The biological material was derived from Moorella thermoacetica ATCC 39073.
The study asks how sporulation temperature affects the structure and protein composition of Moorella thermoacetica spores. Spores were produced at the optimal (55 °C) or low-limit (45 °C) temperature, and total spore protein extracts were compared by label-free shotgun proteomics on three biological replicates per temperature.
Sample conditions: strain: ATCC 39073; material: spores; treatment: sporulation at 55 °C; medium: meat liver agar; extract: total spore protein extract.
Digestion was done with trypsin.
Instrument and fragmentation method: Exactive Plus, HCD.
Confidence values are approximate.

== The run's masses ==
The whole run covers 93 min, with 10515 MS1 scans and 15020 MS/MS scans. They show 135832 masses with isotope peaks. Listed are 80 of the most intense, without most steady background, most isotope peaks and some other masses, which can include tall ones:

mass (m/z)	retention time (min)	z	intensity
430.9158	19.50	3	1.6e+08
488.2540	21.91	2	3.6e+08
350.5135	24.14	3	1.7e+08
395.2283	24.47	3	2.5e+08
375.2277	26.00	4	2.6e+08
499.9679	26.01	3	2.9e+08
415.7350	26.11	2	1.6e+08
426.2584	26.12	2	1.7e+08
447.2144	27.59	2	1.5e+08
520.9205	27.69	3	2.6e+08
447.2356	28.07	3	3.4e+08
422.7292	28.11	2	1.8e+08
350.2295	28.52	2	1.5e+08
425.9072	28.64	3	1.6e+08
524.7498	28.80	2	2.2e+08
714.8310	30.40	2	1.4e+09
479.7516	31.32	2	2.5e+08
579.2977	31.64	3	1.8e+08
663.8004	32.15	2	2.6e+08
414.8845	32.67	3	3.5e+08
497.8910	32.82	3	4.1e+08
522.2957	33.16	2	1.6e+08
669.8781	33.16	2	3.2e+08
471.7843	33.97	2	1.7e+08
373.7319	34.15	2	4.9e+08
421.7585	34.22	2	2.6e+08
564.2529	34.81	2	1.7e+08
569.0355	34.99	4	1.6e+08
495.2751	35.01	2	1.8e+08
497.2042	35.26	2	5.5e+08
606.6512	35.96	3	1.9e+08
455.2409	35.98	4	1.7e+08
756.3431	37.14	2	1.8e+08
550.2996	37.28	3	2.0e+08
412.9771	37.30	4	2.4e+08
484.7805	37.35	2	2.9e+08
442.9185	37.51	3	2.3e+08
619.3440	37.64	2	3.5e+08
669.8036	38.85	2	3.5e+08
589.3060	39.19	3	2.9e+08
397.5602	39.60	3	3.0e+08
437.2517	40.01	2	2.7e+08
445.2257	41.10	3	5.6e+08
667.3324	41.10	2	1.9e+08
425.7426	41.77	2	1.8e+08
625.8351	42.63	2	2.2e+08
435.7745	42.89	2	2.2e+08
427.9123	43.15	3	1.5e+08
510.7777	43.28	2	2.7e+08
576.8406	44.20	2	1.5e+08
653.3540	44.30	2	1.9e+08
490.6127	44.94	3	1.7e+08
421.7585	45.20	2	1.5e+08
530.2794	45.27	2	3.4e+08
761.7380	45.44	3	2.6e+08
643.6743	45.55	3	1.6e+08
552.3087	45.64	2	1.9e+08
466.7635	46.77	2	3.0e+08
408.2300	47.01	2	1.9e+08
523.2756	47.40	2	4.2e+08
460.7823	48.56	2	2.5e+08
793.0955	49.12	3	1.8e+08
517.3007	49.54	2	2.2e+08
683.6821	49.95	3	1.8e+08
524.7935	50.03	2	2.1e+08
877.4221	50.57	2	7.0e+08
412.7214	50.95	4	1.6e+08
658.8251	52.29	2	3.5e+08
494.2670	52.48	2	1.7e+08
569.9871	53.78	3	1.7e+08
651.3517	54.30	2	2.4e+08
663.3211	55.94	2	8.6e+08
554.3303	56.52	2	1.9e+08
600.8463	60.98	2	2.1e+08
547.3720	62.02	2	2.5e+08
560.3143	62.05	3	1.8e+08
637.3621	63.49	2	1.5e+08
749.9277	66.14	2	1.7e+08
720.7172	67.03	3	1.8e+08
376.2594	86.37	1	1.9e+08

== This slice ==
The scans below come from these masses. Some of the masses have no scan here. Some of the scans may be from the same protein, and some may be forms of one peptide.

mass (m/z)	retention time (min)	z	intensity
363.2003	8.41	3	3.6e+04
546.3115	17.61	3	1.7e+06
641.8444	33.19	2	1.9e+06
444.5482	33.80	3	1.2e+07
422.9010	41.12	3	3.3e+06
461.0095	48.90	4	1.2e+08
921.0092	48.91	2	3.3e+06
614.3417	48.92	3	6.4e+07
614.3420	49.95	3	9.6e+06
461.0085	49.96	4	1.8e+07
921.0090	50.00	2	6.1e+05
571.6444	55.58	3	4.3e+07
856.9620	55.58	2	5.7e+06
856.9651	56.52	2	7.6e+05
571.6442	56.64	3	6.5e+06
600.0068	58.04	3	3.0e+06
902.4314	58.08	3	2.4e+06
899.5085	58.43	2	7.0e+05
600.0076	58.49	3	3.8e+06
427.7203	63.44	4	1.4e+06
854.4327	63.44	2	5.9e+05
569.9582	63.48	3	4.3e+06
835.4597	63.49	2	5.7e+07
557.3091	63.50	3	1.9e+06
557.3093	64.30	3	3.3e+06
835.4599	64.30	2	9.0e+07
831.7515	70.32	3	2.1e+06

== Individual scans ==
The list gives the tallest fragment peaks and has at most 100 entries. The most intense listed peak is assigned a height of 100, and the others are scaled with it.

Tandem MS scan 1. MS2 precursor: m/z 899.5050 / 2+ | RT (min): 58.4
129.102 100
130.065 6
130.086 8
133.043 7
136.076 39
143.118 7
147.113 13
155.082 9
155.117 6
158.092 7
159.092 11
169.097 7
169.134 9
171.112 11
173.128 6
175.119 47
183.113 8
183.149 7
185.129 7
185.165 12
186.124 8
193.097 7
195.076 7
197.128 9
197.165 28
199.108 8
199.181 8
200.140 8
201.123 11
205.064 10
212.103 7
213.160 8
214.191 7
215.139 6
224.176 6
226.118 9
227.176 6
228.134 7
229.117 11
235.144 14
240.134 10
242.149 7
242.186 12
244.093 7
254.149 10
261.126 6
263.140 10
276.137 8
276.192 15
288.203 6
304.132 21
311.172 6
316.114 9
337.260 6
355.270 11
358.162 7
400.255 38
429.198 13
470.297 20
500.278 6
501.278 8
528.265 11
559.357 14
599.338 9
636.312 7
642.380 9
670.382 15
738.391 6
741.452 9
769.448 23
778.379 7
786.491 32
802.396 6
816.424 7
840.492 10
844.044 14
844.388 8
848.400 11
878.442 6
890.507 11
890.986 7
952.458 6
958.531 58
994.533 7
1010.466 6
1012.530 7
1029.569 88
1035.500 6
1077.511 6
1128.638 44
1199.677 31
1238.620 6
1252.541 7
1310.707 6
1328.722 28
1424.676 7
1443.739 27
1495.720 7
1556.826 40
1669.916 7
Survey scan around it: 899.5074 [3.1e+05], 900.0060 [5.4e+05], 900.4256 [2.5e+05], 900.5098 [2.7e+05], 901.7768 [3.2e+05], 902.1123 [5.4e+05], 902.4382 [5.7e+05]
Assignments: int. AV-CO 143.12, y1-NH3 158.09, int. AV 171.11, y1 175.12, int. TL-H2O 197.13, int. IL-CO 199.18, int. NI-CO 200.14, int. LD-CO 201.12, a2 214.19, int. TL 215.14, b2-H2O 224.18, int. IL 227.18, int. NI 228.13, int. LD 229.12, int. AVA 242.15, b2 242.19, int. AGD 244.09, y2 288.20, int. DEA 316.11, b3-H2O 337.26, b3 355.27, int. LDE 358.16, int. LDEA 429.20, b4 470.30, y5 559.36, b5 599.34, a6 642.38, b6 670.38, a7 741.45, b7 769.45, y7 786.49, b8 840.49, parent-H2O++ 890.51, parent-NH3++ 890.99, y9 958.53, b10 1012.53, y10 1029.57, y11 1128.64, y12 1199.68, y13-H2O 1310.71, y13 1328.72, y14 1443.74, y15 1556.83, y16 1669.92
Likeliest peptide: KILDEAVAGDNIGTLLR
How sure: confident, 99%
Source protein: Elongation factor Tu (tuf, Q2RFP5)

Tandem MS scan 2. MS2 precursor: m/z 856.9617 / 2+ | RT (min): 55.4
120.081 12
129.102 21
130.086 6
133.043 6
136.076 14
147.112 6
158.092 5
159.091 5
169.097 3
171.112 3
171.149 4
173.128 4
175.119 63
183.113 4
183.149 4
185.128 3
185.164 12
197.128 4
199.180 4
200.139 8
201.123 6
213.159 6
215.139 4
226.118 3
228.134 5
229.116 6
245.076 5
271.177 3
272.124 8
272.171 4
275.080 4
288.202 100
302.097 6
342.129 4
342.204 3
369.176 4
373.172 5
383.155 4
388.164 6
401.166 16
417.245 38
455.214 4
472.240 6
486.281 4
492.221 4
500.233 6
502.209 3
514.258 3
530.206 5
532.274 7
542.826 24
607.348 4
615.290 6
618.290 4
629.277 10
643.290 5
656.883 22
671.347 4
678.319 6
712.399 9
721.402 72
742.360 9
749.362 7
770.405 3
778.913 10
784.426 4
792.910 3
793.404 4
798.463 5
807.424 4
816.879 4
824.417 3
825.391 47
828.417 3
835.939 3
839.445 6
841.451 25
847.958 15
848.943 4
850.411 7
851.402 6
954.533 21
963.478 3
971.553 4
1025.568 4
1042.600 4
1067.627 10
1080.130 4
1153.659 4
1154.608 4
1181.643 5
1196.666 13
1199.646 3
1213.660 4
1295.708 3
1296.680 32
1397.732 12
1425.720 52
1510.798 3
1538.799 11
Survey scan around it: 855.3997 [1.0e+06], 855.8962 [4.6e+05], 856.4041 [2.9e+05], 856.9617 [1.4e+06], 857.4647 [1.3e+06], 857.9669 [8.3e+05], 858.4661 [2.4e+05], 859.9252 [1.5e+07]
Assignments: a2 129.10, y1-NH3 158.09, int. IG 171.11, y1 175.12, int. EV-CO 201.12, int. EV 229.12, int. DE 245.08, y2-NH3 271.18, b3 272.12, y2 288.20, int. GDE 302.10, int. VEI 342.20, a4 373.17, b4-H2O 383.16, b4 401.17, y3 417.25, a5 472.24, y8++ 486.28, b5 500.23, y4-H2O 514.26, y4 532.27, y9++ 542.83, y10++ 607.35, b6 629.28, y11++ 656.88, y5-NH3 671.35, y12-H2O++ 712.40, y12++ 721.40, b7 742.36, y13-NH3++ 770.41, y13++ 778.91, y6-NH3 784.43, y14++ 807.42, y7-NH3 841.45, parent-H2O++ 847.96, y8-NH3 954.53, y8 971.55, y9-NH3 1067.63, a11 1153.66, b11 1181.64, y10-NH3 1196.67, b12 1296.68, a13 1397.73, b13 1425.72, b14 1538.80
Likeliest peptide: VGDEVEIIGLRDEIR
How sure: confident, 99%
Source protein: Elongation factor Tu (tuf, Q2RFP5)

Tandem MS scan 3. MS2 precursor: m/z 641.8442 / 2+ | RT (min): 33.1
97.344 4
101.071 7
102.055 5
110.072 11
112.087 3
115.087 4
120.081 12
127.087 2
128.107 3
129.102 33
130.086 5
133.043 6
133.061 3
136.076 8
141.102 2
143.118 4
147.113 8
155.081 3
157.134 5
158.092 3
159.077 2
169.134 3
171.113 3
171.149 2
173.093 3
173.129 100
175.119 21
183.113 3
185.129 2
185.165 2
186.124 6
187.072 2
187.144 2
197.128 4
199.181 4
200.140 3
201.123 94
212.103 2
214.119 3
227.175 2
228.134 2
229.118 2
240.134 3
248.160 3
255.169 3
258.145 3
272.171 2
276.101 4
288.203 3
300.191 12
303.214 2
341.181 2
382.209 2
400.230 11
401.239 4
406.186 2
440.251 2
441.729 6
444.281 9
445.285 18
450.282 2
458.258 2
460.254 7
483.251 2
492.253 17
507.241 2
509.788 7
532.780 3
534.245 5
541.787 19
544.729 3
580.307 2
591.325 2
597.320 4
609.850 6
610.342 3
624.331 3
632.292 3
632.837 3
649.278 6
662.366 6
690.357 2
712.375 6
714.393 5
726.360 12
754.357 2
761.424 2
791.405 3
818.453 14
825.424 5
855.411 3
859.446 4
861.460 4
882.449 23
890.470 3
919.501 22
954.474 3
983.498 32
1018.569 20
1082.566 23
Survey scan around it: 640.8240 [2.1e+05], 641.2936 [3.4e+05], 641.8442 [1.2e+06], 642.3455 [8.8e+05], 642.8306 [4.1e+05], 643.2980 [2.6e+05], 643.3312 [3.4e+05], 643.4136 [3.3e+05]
Assignments: imm E 102.06, imm R-NH3 112.09, imm F 120.08, y1-H2O 129.10, y1-NH3 130.09, y1 147.11, int. TG 159.08, a2 173.13, b2-H2O 183.11, b2 201.12, int. VE 229.12, int. VTG-H2O 240.13, int. VTG 258.15, b3 300.19, y2 303.21, b4 401.24, b5-H2O 440.25, y7++ 441.73, y3 450.28, b5 458.26, y8-CH4SO++ 460.25, y8-H2O++ 483.25, y8++ 492.25, y9-CH4SO++ 509.79, y9-H2O++ 532.78, y9++ 541.79, y10++ 591.33, y4 597.32, parent-CH4SO++ 609.85, parent-H2O++ 632.84, y5-CH4SO 662.37, y5 726.36, y7-CH4SO 818.45, y6 825.42, y7 882.45, y8-CH4SO 919.50, y8 983.50, y9-CH4SO 1018.57, y9 1082.57
Likeliest peptide: TVVTGVEM(ox)FRK
How sure: confident, 99%
Source protein: Elongation factor Tu (tuf, Q2RFP5)
Probable second peptide in the scan: AGM(ox)M(ox)FGGVTPGAR (2+), giving y1 175.12, b3 276.10, y4 400.23, y8 714.39, y9 861.46

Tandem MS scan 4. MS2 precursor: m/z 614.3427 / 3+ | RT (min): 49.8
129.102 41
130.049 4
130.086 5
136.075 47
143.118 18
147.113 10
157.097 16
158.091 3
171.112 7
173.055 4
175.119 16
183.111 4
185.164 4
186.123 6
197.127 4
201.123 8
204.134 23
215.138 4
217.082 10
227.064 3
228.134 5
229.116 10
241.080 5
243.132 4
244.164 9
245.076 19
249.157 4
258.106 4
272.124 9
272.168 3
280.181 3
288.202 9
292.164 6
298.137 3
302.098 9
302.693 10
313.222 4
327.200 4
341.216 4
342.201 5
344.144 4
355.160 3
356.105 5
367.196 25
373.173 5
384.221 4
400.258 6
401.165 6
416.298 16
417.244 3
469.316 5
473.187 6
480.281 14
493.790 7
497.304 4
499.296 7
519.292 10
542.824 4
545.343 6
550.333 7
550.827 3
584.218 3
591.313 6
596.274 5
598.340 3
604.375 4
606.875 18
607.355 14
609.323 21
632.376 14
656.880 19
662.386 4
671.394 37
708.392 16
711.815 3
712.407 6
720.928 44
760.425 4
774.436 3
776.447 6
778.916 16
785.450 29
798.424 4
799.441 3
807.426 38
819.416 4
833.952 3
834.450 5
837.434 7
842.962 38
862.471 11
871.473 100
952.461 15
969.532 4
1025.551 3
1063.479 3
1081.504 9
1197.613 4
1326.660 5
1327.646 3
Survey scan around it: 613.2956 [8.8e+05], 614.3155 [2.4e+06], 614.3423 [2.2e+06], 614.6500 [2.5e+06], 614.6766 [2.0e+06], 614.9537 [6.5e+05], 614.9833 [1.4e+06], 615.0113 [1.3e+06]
Compared with scan 2, the neutral mass is about 128.10 Da heavier. Recurring here: that scan's b3 and b4. Moved by the same mass, divided by the ion's charge: that scan's y2 to 416.30 (y3 here), y3 to 545.34 (y4 here), y8++ to 550.33 (y9++ here), y9++ to 606.88 (y10++ here), y10++ to 671.39 (y11++ here).
Assignments: a2 129.10, y1-NH3 130.09, int. IG-CO 143.12, y1 147.11, b2 157.10, int. IG 171.11, int. GD 173.06, int. EV-CO 201.12, int. EI-CO 215.14, int. DE-CO 217.08, int. DE-H2O 227.06, int. EV 229.12, int. EI 243.13, int. DE 245.08, b3 272.12, int. GDE 302.10, int. VEI 342.20, int. DEV 344.14, a4 373.17, b4 401.17, y3 416.30, int. DEVE 473.19, y8++ 493.79, y4 545.34, y9++ 550.33, y10++ 606.88, y11-H2O++ 662.39, y11++ 671.39, y12++ 720.93, y13-H2O++ 776.45, y13++ 785.45, y6-NH3 799.44, y14-H2O++ 833.95, y14-NH3++ 834.45, b8-H2O 837.43, y14++ 842.96, y15-H2O++ 862.47, y15++ 871.47, b10 1025.55
Likeliest peptide: VGDEVEIIGLRDEIRK
How sure: confident, 99%
Source protein: Elongation factor Tu (tuf, Q2RFP5)

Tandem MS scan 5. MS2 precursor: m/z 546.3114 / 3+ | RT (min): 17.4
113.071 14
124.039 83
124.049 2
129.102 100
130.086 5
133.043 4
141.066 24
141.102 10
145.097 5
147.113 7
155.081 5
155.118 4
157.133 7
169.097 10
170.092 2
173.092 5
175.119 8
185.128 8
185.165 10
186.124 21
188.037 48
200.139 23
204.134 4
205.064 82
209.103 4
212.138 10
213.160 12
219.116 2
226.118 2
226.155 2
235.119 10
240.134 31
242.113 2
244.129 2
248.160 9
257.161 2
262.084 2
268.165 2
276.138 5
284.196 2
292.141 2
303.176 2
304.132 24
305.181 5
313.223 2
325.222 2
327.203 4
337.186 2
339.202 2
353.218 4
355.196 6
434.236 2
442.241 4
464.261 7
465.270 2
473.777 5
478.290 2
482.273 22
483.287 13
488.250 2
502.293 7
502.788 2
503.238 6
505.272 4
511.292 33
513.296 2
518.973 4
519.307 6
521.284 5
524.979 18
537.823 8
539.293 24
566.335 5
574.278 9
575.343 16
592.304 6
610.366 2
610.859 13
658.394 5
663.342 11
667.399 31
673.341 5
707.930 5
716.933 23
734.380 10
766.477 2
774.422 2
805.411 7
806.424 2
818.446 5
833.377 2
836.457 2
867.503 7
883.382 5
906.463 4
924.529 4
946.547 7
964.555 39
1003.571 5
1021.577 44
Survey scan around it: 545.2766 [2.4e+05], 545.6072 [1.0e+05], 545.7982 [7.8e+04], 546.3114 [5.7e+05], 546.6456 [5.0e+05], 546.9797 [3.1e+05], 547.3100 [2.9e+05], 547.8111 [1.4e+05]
Assignments: y1-H2O 129.10, y1-NH3 130.09, b2-CH4SO 141.07, y1 147.11, b2 205.06, b3-CH4SO 240.13, int. PGS 242.11, y2 248.16, a3 276.14, int. VLA 284.20, b3 304.13, int. LAK 313.22, b4-CH4SO 353.22, int. PGSI 355.20, y3 442.24, y13+++ 478.29, b5 488.25, y9-H2O++ 502.29, y9++ 511.29, y4-H2O 521.28, parent-CH4SO+++ 524.98, y4 539.29, y10-H2O++ 566.34, y10++ 575.34, y11++ 610.86, y12-H2O++ 658.39, y13-H2O++ 707.93, y13++ 716.93, y7 867.50, y8 924.53, y9-H2O 1003.57, y9 1021.58
Likeliest peptide: GM(ox)VLAKPGSIKPH(cam)TK
How sure: leaning, 65%
Source protein: Elongation factor Tu (tuf, Q2RFP5), if the peptide is right

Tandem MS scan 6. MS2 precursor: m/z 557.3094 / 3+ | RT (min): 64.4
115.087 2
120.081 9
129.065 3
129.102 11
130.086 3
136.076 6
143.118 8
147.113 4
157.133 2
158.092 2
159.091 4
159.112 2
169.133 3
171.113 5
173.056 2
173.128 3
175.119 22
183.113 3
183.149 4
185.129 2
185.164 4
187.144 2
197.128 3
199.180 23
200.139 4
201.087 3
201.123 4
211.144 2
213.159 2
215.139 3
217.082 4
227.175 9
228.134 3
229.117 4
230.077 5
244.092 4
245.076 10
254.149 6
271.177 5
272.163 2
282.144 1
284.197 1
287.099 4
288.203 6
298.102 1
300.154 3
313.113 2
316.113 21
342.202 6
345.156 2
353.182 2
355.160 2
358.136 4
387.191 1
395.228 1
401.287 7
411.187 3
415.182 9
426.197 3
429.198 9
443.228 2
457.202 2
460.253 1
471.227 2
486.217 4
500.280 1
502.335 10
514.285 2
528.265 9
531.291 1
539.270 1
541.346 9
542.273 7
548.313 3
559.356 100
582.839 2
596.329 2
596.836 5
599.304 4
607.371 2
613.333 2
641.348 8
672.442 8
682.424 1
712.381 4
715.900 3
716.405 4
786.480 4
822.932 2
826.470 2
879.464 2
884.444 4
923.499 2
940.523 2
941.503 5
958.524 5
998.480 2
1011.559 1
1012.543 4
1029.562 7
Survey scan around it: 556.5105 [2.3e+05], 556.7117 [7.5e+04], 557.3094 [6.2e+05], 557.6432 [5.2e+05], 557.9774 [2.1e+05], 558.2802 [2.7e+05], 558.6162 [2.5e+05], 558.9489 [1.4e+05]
Compared with scan 1, this peptide measures about 128.09 Da lighter. Shared peaks include that scan's y1, y2, y5, y7, y9 and y10. Shifted by that mass: scan 1's b3 to 227.18 (b2 here), b4 to 342.20 (b3 here), b7 to 641.35 (b6 here), b10 to 884.44 (b9 here).
Assignments: int. AG 129.07, int. AV-CO 143.12, y1-NH3 158.09, int. AV 171.11, int. GD 173.06, y1 175.12, int. TL-CO 187.14, int. TL-H2O 197.13, a2 199.18, int. NI-CO 200.14, int. EA 201.09, int. LD-CO 201.12, int. TL 215.14, int. DE-CO 217.08, b2 227.18, int. NI 228.13, int. LD 229.12, int. DN 230.08, int. AGD 244.09, int. DE 245.08, int. IGT-H2O 254.15, y2-NH3 271.18, int. IGT 272.16, int. EAV-H2O 282.14, int. GDN 287.10, y2 288.20, int. DEA-H2O 298.10, int. EAV 300.15, int. DEA 316.11, b3 342.20, int. AGDN 358.14, y3 401.29, int. DEAV 415.18, int. LDEA 429.20, y4 502.34, a5 514.29, y5-H2O 541.35, b5 542.27, y5 559.36, b6 641.35, y6 672.44, b7 712.38, y7 786.48, b9 884.44, y9-H2O 940.52, y9-NH3 941.50, y9 958.52, b10 998.48, y10-H2O 1011.56, y10-NH3 1012.54, y10 1029.56
Likeliest peptide: ILDEAVAGDNIGTLLR
How sure: confident, 99%
Source protein: Elongation factor Tu (tuf, Q2RFP5)

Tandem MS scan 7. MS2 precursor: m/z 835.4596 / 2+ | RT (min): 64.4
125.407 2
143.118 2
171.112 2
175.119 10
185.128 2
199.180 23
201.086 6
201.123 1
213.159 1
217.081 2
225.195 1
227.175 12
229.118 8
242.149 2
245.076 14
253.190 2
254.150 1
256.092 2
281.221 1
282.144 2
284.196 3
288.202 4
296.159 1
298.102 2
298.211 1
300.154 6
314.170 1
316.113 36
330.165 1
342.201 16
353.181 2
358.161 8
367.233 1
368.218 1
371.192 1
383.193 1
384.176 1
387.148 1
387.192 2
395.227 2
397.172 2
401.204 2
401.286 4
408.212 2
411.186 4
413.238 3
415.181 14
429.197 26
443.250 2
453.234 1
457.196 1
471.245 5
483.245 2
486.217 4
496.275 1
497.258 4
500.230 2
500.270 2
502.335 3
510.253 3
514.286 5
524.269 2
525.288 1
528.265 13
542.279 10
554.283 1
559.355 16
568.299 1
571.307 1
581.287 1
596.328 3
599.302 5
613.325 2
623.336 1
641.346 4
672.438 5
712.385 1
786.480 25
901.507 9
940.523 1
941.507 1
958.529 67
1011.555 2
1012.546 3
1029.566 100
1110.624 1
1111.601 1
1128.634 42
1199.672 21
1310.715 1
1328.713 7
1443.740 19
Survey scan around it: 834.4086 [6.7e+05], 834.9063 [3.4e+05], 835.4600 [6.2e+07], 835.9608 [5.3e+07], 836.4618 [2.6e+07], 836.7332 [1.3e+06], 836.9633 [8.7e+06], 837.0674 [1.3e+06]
Same neutral mass as scan 6, in a different charge state and at about the same time. The peaks in common include that scan's y2, y3, y4, y5, y6, y7, y9 and y10.
Assignments: int. AV-CO 143.12, int. AV 171.11, y1 175.12, a2 199.18, int. EA 201.09, int. LD-CO 201.12, int. DE-CO 217.08, b2 227.18, int. LD 229.12, int. AVA 242.15, int. DE 245.08, int. EAV-H2O 282.14, y2 288.20, int. DEA-H2O 298.10, int. EAV 300.15, int. DEA 316.11, b3 342.20, int. LDE 358.16, int. EAVA 371.19, y3 401.29, int. DEAV 415.18, int. LDEA 429.20, a4 443.25, b4-H2O 453.23, b4 471.25, y4 502.34, a5 514.29, b5-H2O 524.27, b5 542.28, y5 559.36, b6-H2O 623.34, b6 641.35, y6 672.44, b7 712.39, y7 786.48, y8 901.51, y9-H2O 940.52, y9-NH3 941.51, y9 958.53, y10-H2O 1011.56, y10-NH3 1012.55, y10 1029.57, y11-H2O 1110.62, y11-NH3 1111.60, y11 1128.63, y12 1199.67, y13 1328.71, y14 1443.74
Likeliest peptide: ILDEAVAGDNIGTLLR
How sure: confident, 99%
Source protein: Elongation factor Tu (tuf, Q2RFP5)

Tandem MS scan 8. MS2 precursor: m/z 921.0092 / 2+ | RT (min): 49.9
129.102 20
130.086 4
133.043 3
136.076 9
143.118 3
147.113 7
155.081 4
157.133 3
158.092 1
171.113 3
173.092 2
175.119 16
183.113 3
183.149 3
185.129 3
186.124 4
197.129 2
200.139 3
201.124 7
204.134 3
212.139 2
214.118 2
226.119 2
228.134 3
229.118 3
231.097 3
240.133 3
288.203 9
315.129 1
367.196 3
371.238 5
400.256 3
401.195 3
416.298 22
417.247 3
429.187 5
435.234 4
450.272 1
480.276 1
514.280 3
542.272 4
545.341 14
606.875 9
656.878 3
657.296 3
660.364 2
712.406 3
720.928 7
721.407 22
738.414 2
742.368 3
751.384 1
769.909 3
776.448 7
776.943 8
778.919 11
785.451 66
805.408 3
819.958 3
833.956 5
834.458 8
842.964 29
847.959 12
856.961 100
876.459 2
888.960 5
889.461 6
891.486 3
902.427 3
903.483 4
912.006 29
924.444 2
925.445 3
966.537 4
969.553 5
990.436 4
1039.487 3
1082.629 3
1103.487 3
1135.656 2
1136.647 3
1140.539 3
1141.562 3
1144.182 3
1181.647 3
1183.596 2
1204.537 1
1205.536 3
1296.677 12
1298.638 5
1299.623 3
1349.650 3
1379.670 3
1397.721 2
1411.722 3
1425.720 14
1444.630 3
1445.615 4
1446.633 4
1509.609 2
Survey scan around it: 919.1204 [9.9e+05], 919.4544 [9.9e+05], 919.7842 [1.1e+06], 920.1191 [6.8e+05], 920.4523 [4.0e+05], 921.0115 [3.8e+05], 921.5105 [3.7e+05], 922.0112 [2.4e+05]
Same neutral mass as scan 4, at another charge and at about the same time. Shared peaks include that scan's y1, y3, y4, y10++, y12++, y13++ and y14++.
Assignments: a2 129.10, y1-NH3 130.09, int. IG-CO 143.12, y1 147.11, int. IG 171.11, int. EV-CO 201.12, int. EV 229.12, y3 416.30, y4 545.34, y10++ 606.88, y5 660.36, y12++ 720.93, b7 742.37, b14++ 769.91, y13-H2O++ 776.45, y13-NH3++ 776.94, y13++ 785.45, y14-H2O++ 833.96, y14-NH3++ 834.46, y14++ 842.96, b15++ 847.96, parent-H2O++ 912.01, y8-NH3 969.55, y9-NH3 1082.63, b11 1181.65, b12 1296.68, a13 1397.72, b13 1425.72
Likeliest peptide: VGDEVEIIGLRDEIRK
How sure: confident, 99%
Source protein: Elongation factor Tu (tuf, Q2RFP5)

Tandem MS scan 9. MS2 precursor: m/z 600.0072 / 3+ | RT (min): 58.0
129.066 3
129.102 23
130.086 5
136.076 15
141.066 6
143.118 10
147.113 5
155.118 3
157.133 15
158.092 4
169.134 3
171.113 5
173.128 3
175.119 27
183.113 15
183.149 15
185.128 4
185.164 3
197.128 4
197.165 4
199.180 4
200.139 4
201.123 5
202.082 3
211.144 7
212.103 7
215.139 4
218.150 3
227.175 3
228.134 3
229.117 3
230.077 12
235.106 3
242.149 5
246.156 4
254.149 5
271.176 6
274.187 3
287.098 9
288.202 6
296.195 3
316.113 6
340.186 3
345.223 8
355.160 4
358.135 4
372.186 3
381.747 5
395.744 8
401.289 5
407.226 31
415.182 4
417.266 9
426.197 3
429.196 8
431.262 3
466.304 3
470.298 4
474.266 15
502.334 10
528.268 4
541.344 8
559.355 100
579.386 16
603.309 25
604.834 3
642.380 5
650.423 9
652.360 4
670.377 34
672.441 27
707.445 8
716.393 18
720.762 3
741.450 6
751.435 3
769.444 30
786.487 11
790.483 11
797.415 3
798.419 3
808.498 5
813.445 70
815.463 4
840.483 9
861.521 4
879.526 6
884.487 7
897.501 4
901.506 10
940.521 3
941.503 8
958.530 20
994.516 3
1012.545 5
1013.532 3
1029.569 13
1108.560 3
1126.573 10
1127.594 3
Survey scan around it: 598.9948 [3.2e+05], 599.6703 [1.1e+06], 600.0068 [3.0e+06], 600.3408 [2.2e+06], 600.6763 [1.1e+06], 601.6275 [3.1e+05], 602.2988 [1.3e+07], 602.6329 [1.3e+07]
Same neutral mass as scan 1, in a different charge state and at about the same time. Shared peaks include that scan's b7, b8, y1, y2, y5, y7, y9 and y10.
Assignments: int. AG 129.07, int. AV-CO 143.12, y1-NH3 158.09, b3-H2O++ 169.13, int. AV 171.11, y1 175.12, int. TL-H2O 197.13, int. IL-CO 199.18, int. NI-CO 200.14, int. LD-CO 201.12, int. DN-CO 202.08, int. TL 215.14, int. IL 227.18, int. NI 228.13, int. LD 229.12, int. DN 230.08, int. AVA 242.15, y2-NH3 271.18, int. GDN 287.10, y2 288.20, int. DEA 316.11, int. AGDN 358.14, y3 401.29, int. DEAV 415.18, int. LDEA 429.20, b4 470.30, y4 502.33, y5-H2O 541.34, y5 559.36, a6 642.38, b6-H2O 652.36, b6 670.38, y6 672.44, a7 741.45, b7-H2O 751.44, b7 769.44, y7 786.49, b8 840.48, y8-NH3 884.49, b9 897.50, y8 901.51, y9-H2O 940.52, y9-NH3 941.50, y9 958.53, b10-H2O 994.52, y10 1029.57, b11-H2O 1108.56, b11 1126.57
Likeliest peptide: KILDEAVAGDNIGTLLR
How sure: confident, 99%
Source protein: Elongation factor Tu (tuf, Q2RFP5)

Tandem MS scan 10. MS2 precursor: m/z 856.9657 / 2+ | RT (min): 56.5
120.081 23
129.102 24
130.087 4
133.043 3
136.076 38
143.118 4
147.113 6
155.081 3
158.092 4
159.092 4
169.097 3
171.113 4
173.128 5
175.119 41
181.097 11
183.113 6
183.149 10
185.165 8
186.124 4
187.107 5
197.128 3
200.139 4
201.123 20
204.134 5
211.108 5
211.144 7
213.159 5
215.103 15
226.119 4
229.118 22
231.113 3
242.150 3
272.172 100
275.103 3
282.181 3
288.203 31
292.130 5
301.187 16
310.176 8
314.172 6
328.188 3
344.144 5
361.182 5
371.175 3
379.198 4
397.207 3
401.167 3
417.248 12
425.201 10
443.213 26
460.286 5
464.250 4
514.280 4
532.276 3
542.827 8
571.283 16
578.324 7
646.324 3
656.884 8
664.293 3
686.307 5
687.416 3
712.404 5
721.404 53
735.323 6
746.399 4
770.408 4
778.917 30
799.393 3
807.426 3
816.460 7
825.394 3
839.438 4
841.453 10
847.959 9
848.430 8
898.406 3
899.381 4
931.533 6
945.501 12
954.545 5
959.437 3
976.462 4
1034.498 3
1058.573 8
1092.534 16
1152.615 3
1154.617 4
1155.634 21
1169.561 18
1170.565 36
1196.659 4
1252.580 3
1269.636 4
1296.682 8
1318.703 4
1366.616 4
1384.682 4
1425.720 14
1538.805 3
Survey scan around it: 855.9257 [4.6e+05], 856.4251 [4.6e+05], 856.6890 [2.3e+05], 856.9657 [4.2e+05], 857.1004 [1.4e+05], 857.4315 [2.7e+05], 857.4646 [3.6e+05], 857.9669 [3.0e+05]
The same precursor as scan 2. The peaks in common include scan 2's y2, y3, y4, y9++, y11++, y12++, y13++ and y14++.
Assignments: a2 129.10, y1-NH3 158.09, y1 175.12, y2 288.20, int. DEV 344.14, b4 401.17, y3 417.25, y4 532.28, y9++ 542.83, y11++ 656.88, y12-H2O++ 712.40, y12++ 721.40, y13-NH3++ 770.41, y13++ 778.92, y14++ 807.43, y7-NH3 841.45, parent-H2O++ 847.96, y8-NH3 954.55, y10-NH3 1196.66, b12 1296.68, b13 1425.72, b14 1538.81
Likeliest peptide: VGDEVEIIGLRDEIR
How sure: confident, 99%
Source protein: Elongation factor Tu (tuf, Q2RFP5)
Probable second peptide in the scan: EVVDVPLC(cam)IDSPDPR (2+), giving b2 229.12, y2 272.17, b3 328.19, b4 443.21, y5 571.28, y6 686.31, y7 799.39, y10 1169.56

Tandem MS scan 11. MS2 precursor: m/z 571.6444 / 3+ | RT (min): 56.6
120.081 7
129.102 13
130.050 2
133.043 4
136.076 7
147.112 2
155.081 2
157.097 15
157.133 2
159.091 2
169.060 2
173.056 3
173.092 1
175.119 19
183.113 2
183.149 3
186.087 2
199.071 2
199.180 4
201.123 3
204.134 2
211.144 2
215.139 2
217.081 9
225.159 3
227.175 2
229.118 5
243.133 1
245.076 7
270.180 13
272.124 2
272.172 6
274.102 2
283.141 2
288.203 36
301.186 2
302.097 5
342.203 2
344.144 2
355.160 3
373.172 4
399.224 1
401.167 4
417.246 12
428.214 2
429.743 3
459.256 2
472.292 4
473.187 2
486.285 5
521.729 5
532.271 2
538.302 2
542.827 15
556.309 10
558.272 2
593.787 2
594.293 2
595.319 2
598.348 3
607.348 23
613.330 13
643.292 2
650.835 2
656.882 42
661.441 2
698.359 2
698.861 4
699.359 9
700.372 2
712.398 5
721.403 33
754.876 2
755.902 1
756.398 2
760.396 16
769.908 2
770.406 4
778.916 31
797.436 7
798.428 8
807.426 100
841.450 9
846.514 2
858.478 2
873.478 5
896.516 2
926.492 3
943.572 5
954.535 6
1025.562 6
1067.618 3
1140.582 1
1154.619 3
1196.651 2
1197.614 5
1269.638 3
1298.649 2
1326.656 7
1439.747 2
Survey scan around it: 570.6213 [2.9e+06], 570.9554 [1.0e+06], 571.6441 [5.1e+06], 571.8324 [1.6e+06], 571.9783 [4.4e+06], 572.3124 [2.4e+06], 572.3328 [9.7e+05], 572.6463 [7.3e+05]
The same neutral mass as scan 2, at another charge. The peaks in common include that scan's y4, y8++, y9++, y10++, y11++, y12++, y13++ and y14++.
Assignments: a2 129.10, b2 157.10, int. GD 173.06, y1 175.12, int. II-CO 199.18, int. EV-CO 201.12, int. EI-CO 215.14, int. DE-CO 217.08, int. II 227.18, int. EV 229.12, int. EI 243.13, int. DE 245.08, b3 272.12, y2 288.20, int. GDE 302.10, int. VEI 342.20, int. DEV 344.14, a4 373.17, b4 401.17, y3 417.25, y7++ 429.74, int. DEVE 473.19, y8++ 486.29, y4 532.27, y9++ 542.83, y10-H2O++ 598.35, y10++ 607.35, y11++ 656.88, y12-H2O++ 712.40, y12++ 721.40, b14++ 769.91, y13-NH3++ 770.41, y13++ 778.92, y14-H2O++ 798.43, y14++ 807.43, y7-NH3 841.45, y7 858.48, y8-NH3 954.54, y9-NH3 1067.62, y10-NH3 1196.65
Likeliest peptide: VGDEVEIIGLRDEIR
How sure: confident, 99%
Source protein: Elongation factor Tu (tuf, Q2RFP5)

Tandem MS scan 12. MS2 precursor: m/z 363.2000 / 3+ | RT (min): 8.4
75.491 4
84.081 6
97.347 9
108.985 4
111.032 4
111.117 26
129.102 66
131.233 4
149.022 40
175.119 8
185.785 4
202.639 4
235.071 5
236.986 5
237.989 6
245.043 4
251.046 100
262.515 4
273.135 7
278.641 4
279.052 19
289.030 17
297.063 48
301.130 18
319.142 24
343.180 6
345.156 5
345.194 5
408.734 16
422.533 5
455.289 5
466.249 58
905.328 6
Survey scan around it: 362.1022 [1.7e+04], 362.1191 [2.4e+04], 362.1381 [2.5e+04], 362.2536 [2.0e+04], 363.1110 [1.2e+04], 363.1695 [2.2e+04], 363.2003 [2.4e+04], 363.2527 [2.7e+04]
Assignments: imm K-NH3 84.08, a2 129.10, y1 175.12, b6++ 343.18, y6++ 408.73, y7++ 466.25
Likeliest peptide: GVDRKEVER
How sure: leaning, 75%
Source protein: Elongation factor Tu (tuf, Q2RFP5), if the peptide is right

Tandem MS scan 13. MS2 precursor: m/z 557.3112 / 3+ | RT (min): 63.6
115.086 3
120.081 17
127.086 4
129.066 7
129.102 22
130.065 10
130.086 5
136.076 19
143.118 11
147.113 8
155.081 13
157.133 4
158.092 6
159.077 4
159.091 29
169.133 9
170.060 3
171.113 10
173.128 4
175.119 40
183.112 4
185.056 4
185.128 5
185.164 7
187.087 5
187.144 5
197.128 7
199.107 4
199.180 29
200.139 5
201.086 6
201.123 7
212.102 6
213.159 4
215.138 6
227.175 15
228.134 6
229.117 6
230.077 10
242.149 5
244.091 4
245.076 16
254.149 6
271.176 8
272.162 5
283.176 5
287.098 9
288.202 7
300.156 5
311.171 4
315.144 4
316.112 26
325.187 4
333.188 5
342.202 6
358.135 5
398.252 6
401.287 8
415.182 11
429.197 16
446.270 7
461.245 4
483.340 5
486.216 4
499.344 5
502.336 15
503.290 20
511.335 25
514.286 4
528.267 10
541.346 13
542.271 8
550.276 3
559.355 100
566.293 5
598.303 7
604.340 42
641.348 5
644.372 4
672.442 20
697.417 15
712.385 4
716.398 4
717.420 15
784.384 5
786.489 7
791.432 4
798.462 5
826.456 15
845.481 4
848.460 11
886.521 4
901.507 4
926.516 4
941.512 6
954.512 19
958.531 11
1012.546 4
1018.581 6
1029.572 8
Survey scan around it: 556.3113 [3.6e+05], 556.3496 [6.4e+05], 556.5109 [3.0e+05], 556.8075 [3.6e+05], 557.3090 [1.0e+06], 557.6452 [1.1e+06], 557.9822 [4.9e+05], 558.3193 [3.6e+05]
Same precursor as scan 6. Shared peaks include scan 6's y2, y3, y4, y5, y6, y7, y9 and y10.
Assignments: y1-NH3 158.09, y1 175.12, a2 199.18, b2 227.18, int. VAG 228.13, int. AVA 242.15, int. AGD 244.09, int. IGT-H2O 254.15, y2-NH3 271.18, int. IGT 272.16, int. GDN 287.10, y2 288.20, int. EAV 300.16, int. DEA 316.11, b3 342.20, int. AGDN 358.14, y3 401.29, int. DEAV 415.18, int. LDEA 429.20, y4 502.34, a5 514.29, y5-H2O 541.35, b5 542.27, y5 559.36, b6 641.35, y6 672.44, b7 712.39, y7 786.49, y8 901.51, y9-NH3 941.51, y9 958.53, y10-NH3 1012.55, y10 1029.57
Likeliest peptide: ILDEAVAGDNIGTLLR
How sure: confident, 99%
Source protein: Elongation factor Tu (tuf, Q2RFP5)

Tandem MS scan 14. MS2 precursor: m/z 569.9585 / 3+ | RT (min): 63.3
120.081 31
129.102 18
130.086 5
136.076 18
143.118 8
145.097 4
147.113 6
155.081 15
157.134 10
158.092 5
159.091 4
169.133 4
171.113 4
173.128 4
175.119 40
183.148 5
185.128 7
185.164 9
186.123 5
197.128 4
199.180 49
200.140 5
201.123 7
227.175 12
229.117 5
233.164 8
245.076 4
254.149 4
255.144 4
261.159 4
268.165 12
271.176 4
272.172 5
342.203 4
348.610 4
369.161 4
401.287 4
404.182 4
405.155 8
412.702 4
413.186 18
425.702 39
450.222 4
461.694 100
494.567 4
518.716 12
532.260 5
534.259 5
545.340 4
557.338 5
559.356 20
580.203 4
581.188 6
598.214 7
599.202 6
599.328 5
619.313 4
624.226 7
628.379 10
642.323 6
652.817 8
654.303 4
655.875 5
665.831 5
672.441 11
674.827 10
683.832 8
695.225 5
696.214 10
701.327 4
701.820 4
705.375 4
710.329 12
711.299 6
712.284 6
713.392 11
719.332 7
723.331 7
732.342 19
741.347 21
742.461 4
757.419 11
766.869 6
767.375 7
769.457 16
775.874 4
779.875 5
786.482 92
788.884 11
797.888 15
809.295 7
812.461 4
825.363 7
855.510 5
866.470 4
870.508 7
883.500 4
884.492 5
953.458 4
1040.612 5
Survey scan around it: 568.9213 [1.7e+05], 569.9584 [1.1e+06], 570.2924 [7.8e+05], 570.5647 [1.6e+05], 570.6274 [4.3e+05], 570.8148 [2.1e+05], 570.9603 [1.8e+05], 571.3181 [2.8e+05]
Compared with scan 13, the neutral mass is about 37.94 Da heavier. Shared peaks include scan 13's b2, b3, y1, y3, y5, y6 and y7.
Assignments: y1-NH3 158.09, y1 175.12, a2 199.18, b2 227.18, y2-NH3 271.18, b3 342.20, y3 401.29, y14+++ 494.57, y15+++ 532.26, y10++ 534.26, y5 559.36, y12++ 619.31, y6 672.44, y13-H2O++ 674.83, y13++ 683.83, y14-H2O++ 732.34, y14++ 741.35, y7-NH3 769.46, y7 786.48, y15-H2O++ 788.88, y15++ 797.89
Likeliest peptide: ILDEAVAGDNIGTLLR + a calcium ion in place of two protons (+37.947 Da) (site open)
How sure: fairly confident, 90%
Source protein: Elongation factor Tu (tuf, Q2RFP5)

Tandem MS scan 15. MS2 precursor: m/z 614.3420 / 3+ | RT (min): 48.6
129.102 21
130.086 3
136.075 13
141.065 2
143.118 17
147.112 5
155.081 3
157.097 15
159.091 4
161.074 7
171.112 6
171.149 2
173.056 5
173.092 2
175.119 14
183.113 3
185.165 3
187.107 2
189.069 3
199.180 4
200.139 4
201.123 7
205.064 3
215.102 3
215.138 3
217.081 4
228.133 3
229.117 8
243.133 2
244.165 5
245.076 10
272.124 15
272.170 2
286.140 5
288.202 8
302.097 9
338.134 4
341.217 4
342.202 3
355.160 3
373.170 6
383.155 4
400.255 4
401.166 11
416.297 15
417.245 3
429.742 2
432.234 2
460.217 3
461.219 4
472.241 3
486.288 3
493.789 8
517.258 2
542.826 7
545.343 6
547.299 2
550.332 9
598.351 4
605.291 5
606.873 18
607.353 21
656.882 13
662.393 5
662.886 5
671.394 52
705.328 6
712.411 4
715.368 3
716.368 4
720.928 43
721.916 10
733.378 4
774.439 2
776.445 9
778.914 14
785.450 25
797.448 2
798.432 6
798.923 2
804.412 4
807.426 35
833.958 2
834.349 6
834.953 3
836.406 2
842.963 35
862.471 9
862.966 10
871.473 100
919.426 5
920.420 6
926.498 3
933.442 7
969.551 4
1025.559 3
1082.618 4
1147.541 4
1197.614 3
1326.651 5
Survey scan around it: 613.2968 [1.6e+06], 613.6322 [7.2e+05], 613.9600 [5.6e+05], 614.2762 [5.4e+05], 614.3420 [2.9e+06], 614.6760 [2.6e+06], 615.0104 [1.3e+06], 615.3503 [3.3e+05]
The same neutral mass as scan 8, in a different charge state. The peaks in common include that scan's y1, y3, y4, y10++, y12++, y13++ and y14++.
Assignments: a2 129.10, y1-NH3 130.09, int. IG-CO 143.12, y1 147.11, b2 157.10, int. IG 171.11, int. GD 173.06, y3-NH3++ 200.14, int. EV-CO 201.12, int. EI-CO 215.14, int. DE-CO 217.08, int. EV 229.12, int. EI 243.13, int. DE 245.08, b3 272.12, int. GDE 302.10, int. VEI 342.20, a4 373.17, b4-H2O 383.16, b4 401.17, y3 416.30, y8++ 493.79, y4 545.34, y9++ 550.33, y10++ 606.87, y11-H2O++ 662.39, y11-NH3++ 662.89, y11++ 671.39, y12-NH3++ 712.41, y12++ 720.93, y13-H2O++ 776.45, y13++ 785.45, y14-H2O++ 833.96, y14++ 842.96, y15-H2O++ 862.47, y15-NH3++ 862.97, y15++ 871.47, y8-NH3 969.55
Likeliest peptide: VGDEVEIIGLRDEIRK
How sure: confident, 99%
Source protein: Elongation factor Tu (tuf, Q2RFP5)

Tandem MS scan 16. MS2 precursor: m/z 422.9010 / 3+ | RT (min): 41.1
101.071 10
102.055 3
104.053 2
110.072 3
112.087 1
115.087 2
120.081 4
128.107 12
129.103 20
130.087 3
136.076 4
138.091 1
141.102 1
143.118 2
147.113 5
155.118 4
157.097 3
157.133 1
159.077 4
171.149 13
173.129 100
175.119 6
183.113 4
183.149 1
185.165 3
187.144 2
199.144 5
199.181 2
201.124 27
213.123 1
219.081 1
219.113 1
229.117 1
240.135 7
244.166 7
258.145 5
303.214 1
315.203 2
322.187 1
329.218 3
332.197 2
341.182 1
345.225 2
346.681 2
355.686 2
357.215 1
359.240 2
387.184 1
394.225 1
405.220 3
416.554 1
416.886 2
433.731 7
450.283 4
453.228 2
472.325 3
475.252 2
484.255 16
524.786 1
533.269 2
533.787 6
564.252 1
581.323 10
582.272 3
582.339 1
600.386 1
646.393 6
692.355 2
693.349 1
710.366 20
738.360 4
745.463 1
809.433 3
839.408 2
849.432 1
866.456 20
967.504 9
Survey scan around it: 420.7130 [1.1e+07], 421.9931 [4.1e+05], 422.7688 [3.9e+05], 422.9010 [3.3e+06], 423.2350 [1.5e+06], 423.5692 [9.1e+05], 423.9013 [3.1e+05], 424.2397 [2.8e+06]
Compared with scan 3, this peptide measures about 15.99 Da lighter. Recurring here: that scan's b2, y1, y2 and y3. Shifted by that mass, divided by the ion's charge: scan 3's y4 to 581.32, y5 to 710.37, y6 to 809.43, y7 to 866.46, y7++ to 433.73.
Assignments: imm E 102.06, imm M 104.05, imm R-NH3 112.09, imm F 120.08, y1-H2O 129.10, y1-NH3 130.09, y1 147.11, int. GV 157.10, int. TG 159.08, int. VV-CO 171.15, a2 173.13, b2-H2O 183.11, int. VV 199.14, b2 201.12, int. VE 229.12, int. VTG-H2O 240.14, int. VTG 258.15, y2 303.21, y5-H2O++ 346.68, y5++ 355.69, int. VVTG 357.22, y6++ 405.22, y7++ 433.73, y3 450.28, y8-H2O++ 475.25, y8++ 484.26, y9-H2O++ 524.79, y9++ 533.79, y4 581.32, y5-H2O 692.36, y5 710.37, y6 809.43, y7-NH3 849.43, y7 866.46, y8 967.50
Likeliest peptide: TVVTGVEMFRK
How sure: confident, 99%
Source protein: Elongation factor Tu (tuf, Q2RFP5)

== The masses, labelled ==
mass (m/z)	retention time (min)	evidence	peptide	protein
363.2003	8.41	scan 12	GVDRKEVER (uncertain)	tuf, if the peptide is right
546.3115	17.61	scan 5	GM(ox)VLAKPGSIKPH(cam)TK (uncertain)	tuf, if the peptide is right
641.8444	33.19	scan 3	TVVTGVEM(ox)FRK	tuf
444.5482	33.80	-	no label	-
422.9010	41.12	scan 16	TVVTGVEMFRK	tuf
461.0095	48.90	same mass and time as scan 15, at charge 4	VGDEVEIIGLRDEIRK	tuf
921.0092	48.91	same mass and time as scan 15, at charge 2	VGDEVEIIGLRDEIRK	tuf
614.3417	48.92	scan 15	VGDEVEIIGLRDEIRK	tuf
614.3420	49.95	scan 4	VGDEVEIIGLRDEIRK	tuf
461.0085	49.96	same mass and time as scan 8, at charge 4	VGDEVEIIGLRDEIRK	tuf
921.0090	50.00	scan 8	VGDEVEIIGLRDEIRK	tuf
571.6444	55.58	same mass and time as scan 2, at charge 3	VGDEVEIIGLRDEIR	tuf
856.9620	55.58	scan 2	VGDEVEIIGLRDEIR	tuf
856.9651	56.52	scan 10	VGDEVEIIGLRDEIR	tuf
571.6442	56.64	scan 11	VGDEVEIIGLRDEIR	tuf
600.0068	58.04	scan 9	KILDEAVAGDNIGTLLR	tuf
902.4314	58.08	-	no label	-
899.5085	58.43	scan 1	KILDEAVAGDNIGTLLR	tuf
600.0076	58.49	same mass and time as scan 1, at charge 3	KILDEAVAGDNIGTLLR	tuf
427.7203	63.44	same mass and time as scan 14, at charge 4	ILDEAVAGDNIGTLLR with a calcium ion in place of two protons (+37.947 Da) (unlocalised)	tuf
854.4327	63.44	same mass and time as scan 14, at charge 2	ILDEAVAGDNIGTLLR plus a calcium ion in place of two protons (+37.947 Da), site not determined	tuf
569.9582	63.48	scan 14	ILDEAVAGDNIGTLLR with a calcium ion in place of two protons (+37.947 Da); the site is not settled	tuf
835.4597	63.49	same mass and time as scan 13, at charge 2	ILDEAVAGDNIGTLLR	tuf
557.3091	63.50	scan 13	ILDEAVAGDNIGTLLR	tuf
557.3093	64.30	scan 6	ILDEAVAGDNIGTLLR	tuf
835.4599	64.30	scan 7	ILDEAVAGDNIGTLLR	tuf
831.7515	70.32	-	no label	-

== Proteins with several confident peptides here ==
- Scans 1, 2, 3, 4, 6, 7, 8, 9, 10, 11, 13, 14, 15 and 16: 5 peptides of Elongation factor Tu (tuf, Q2RFP5). These scans cover residues 244-286 of its 400 residues. Scans 5 and 12 may belong here too.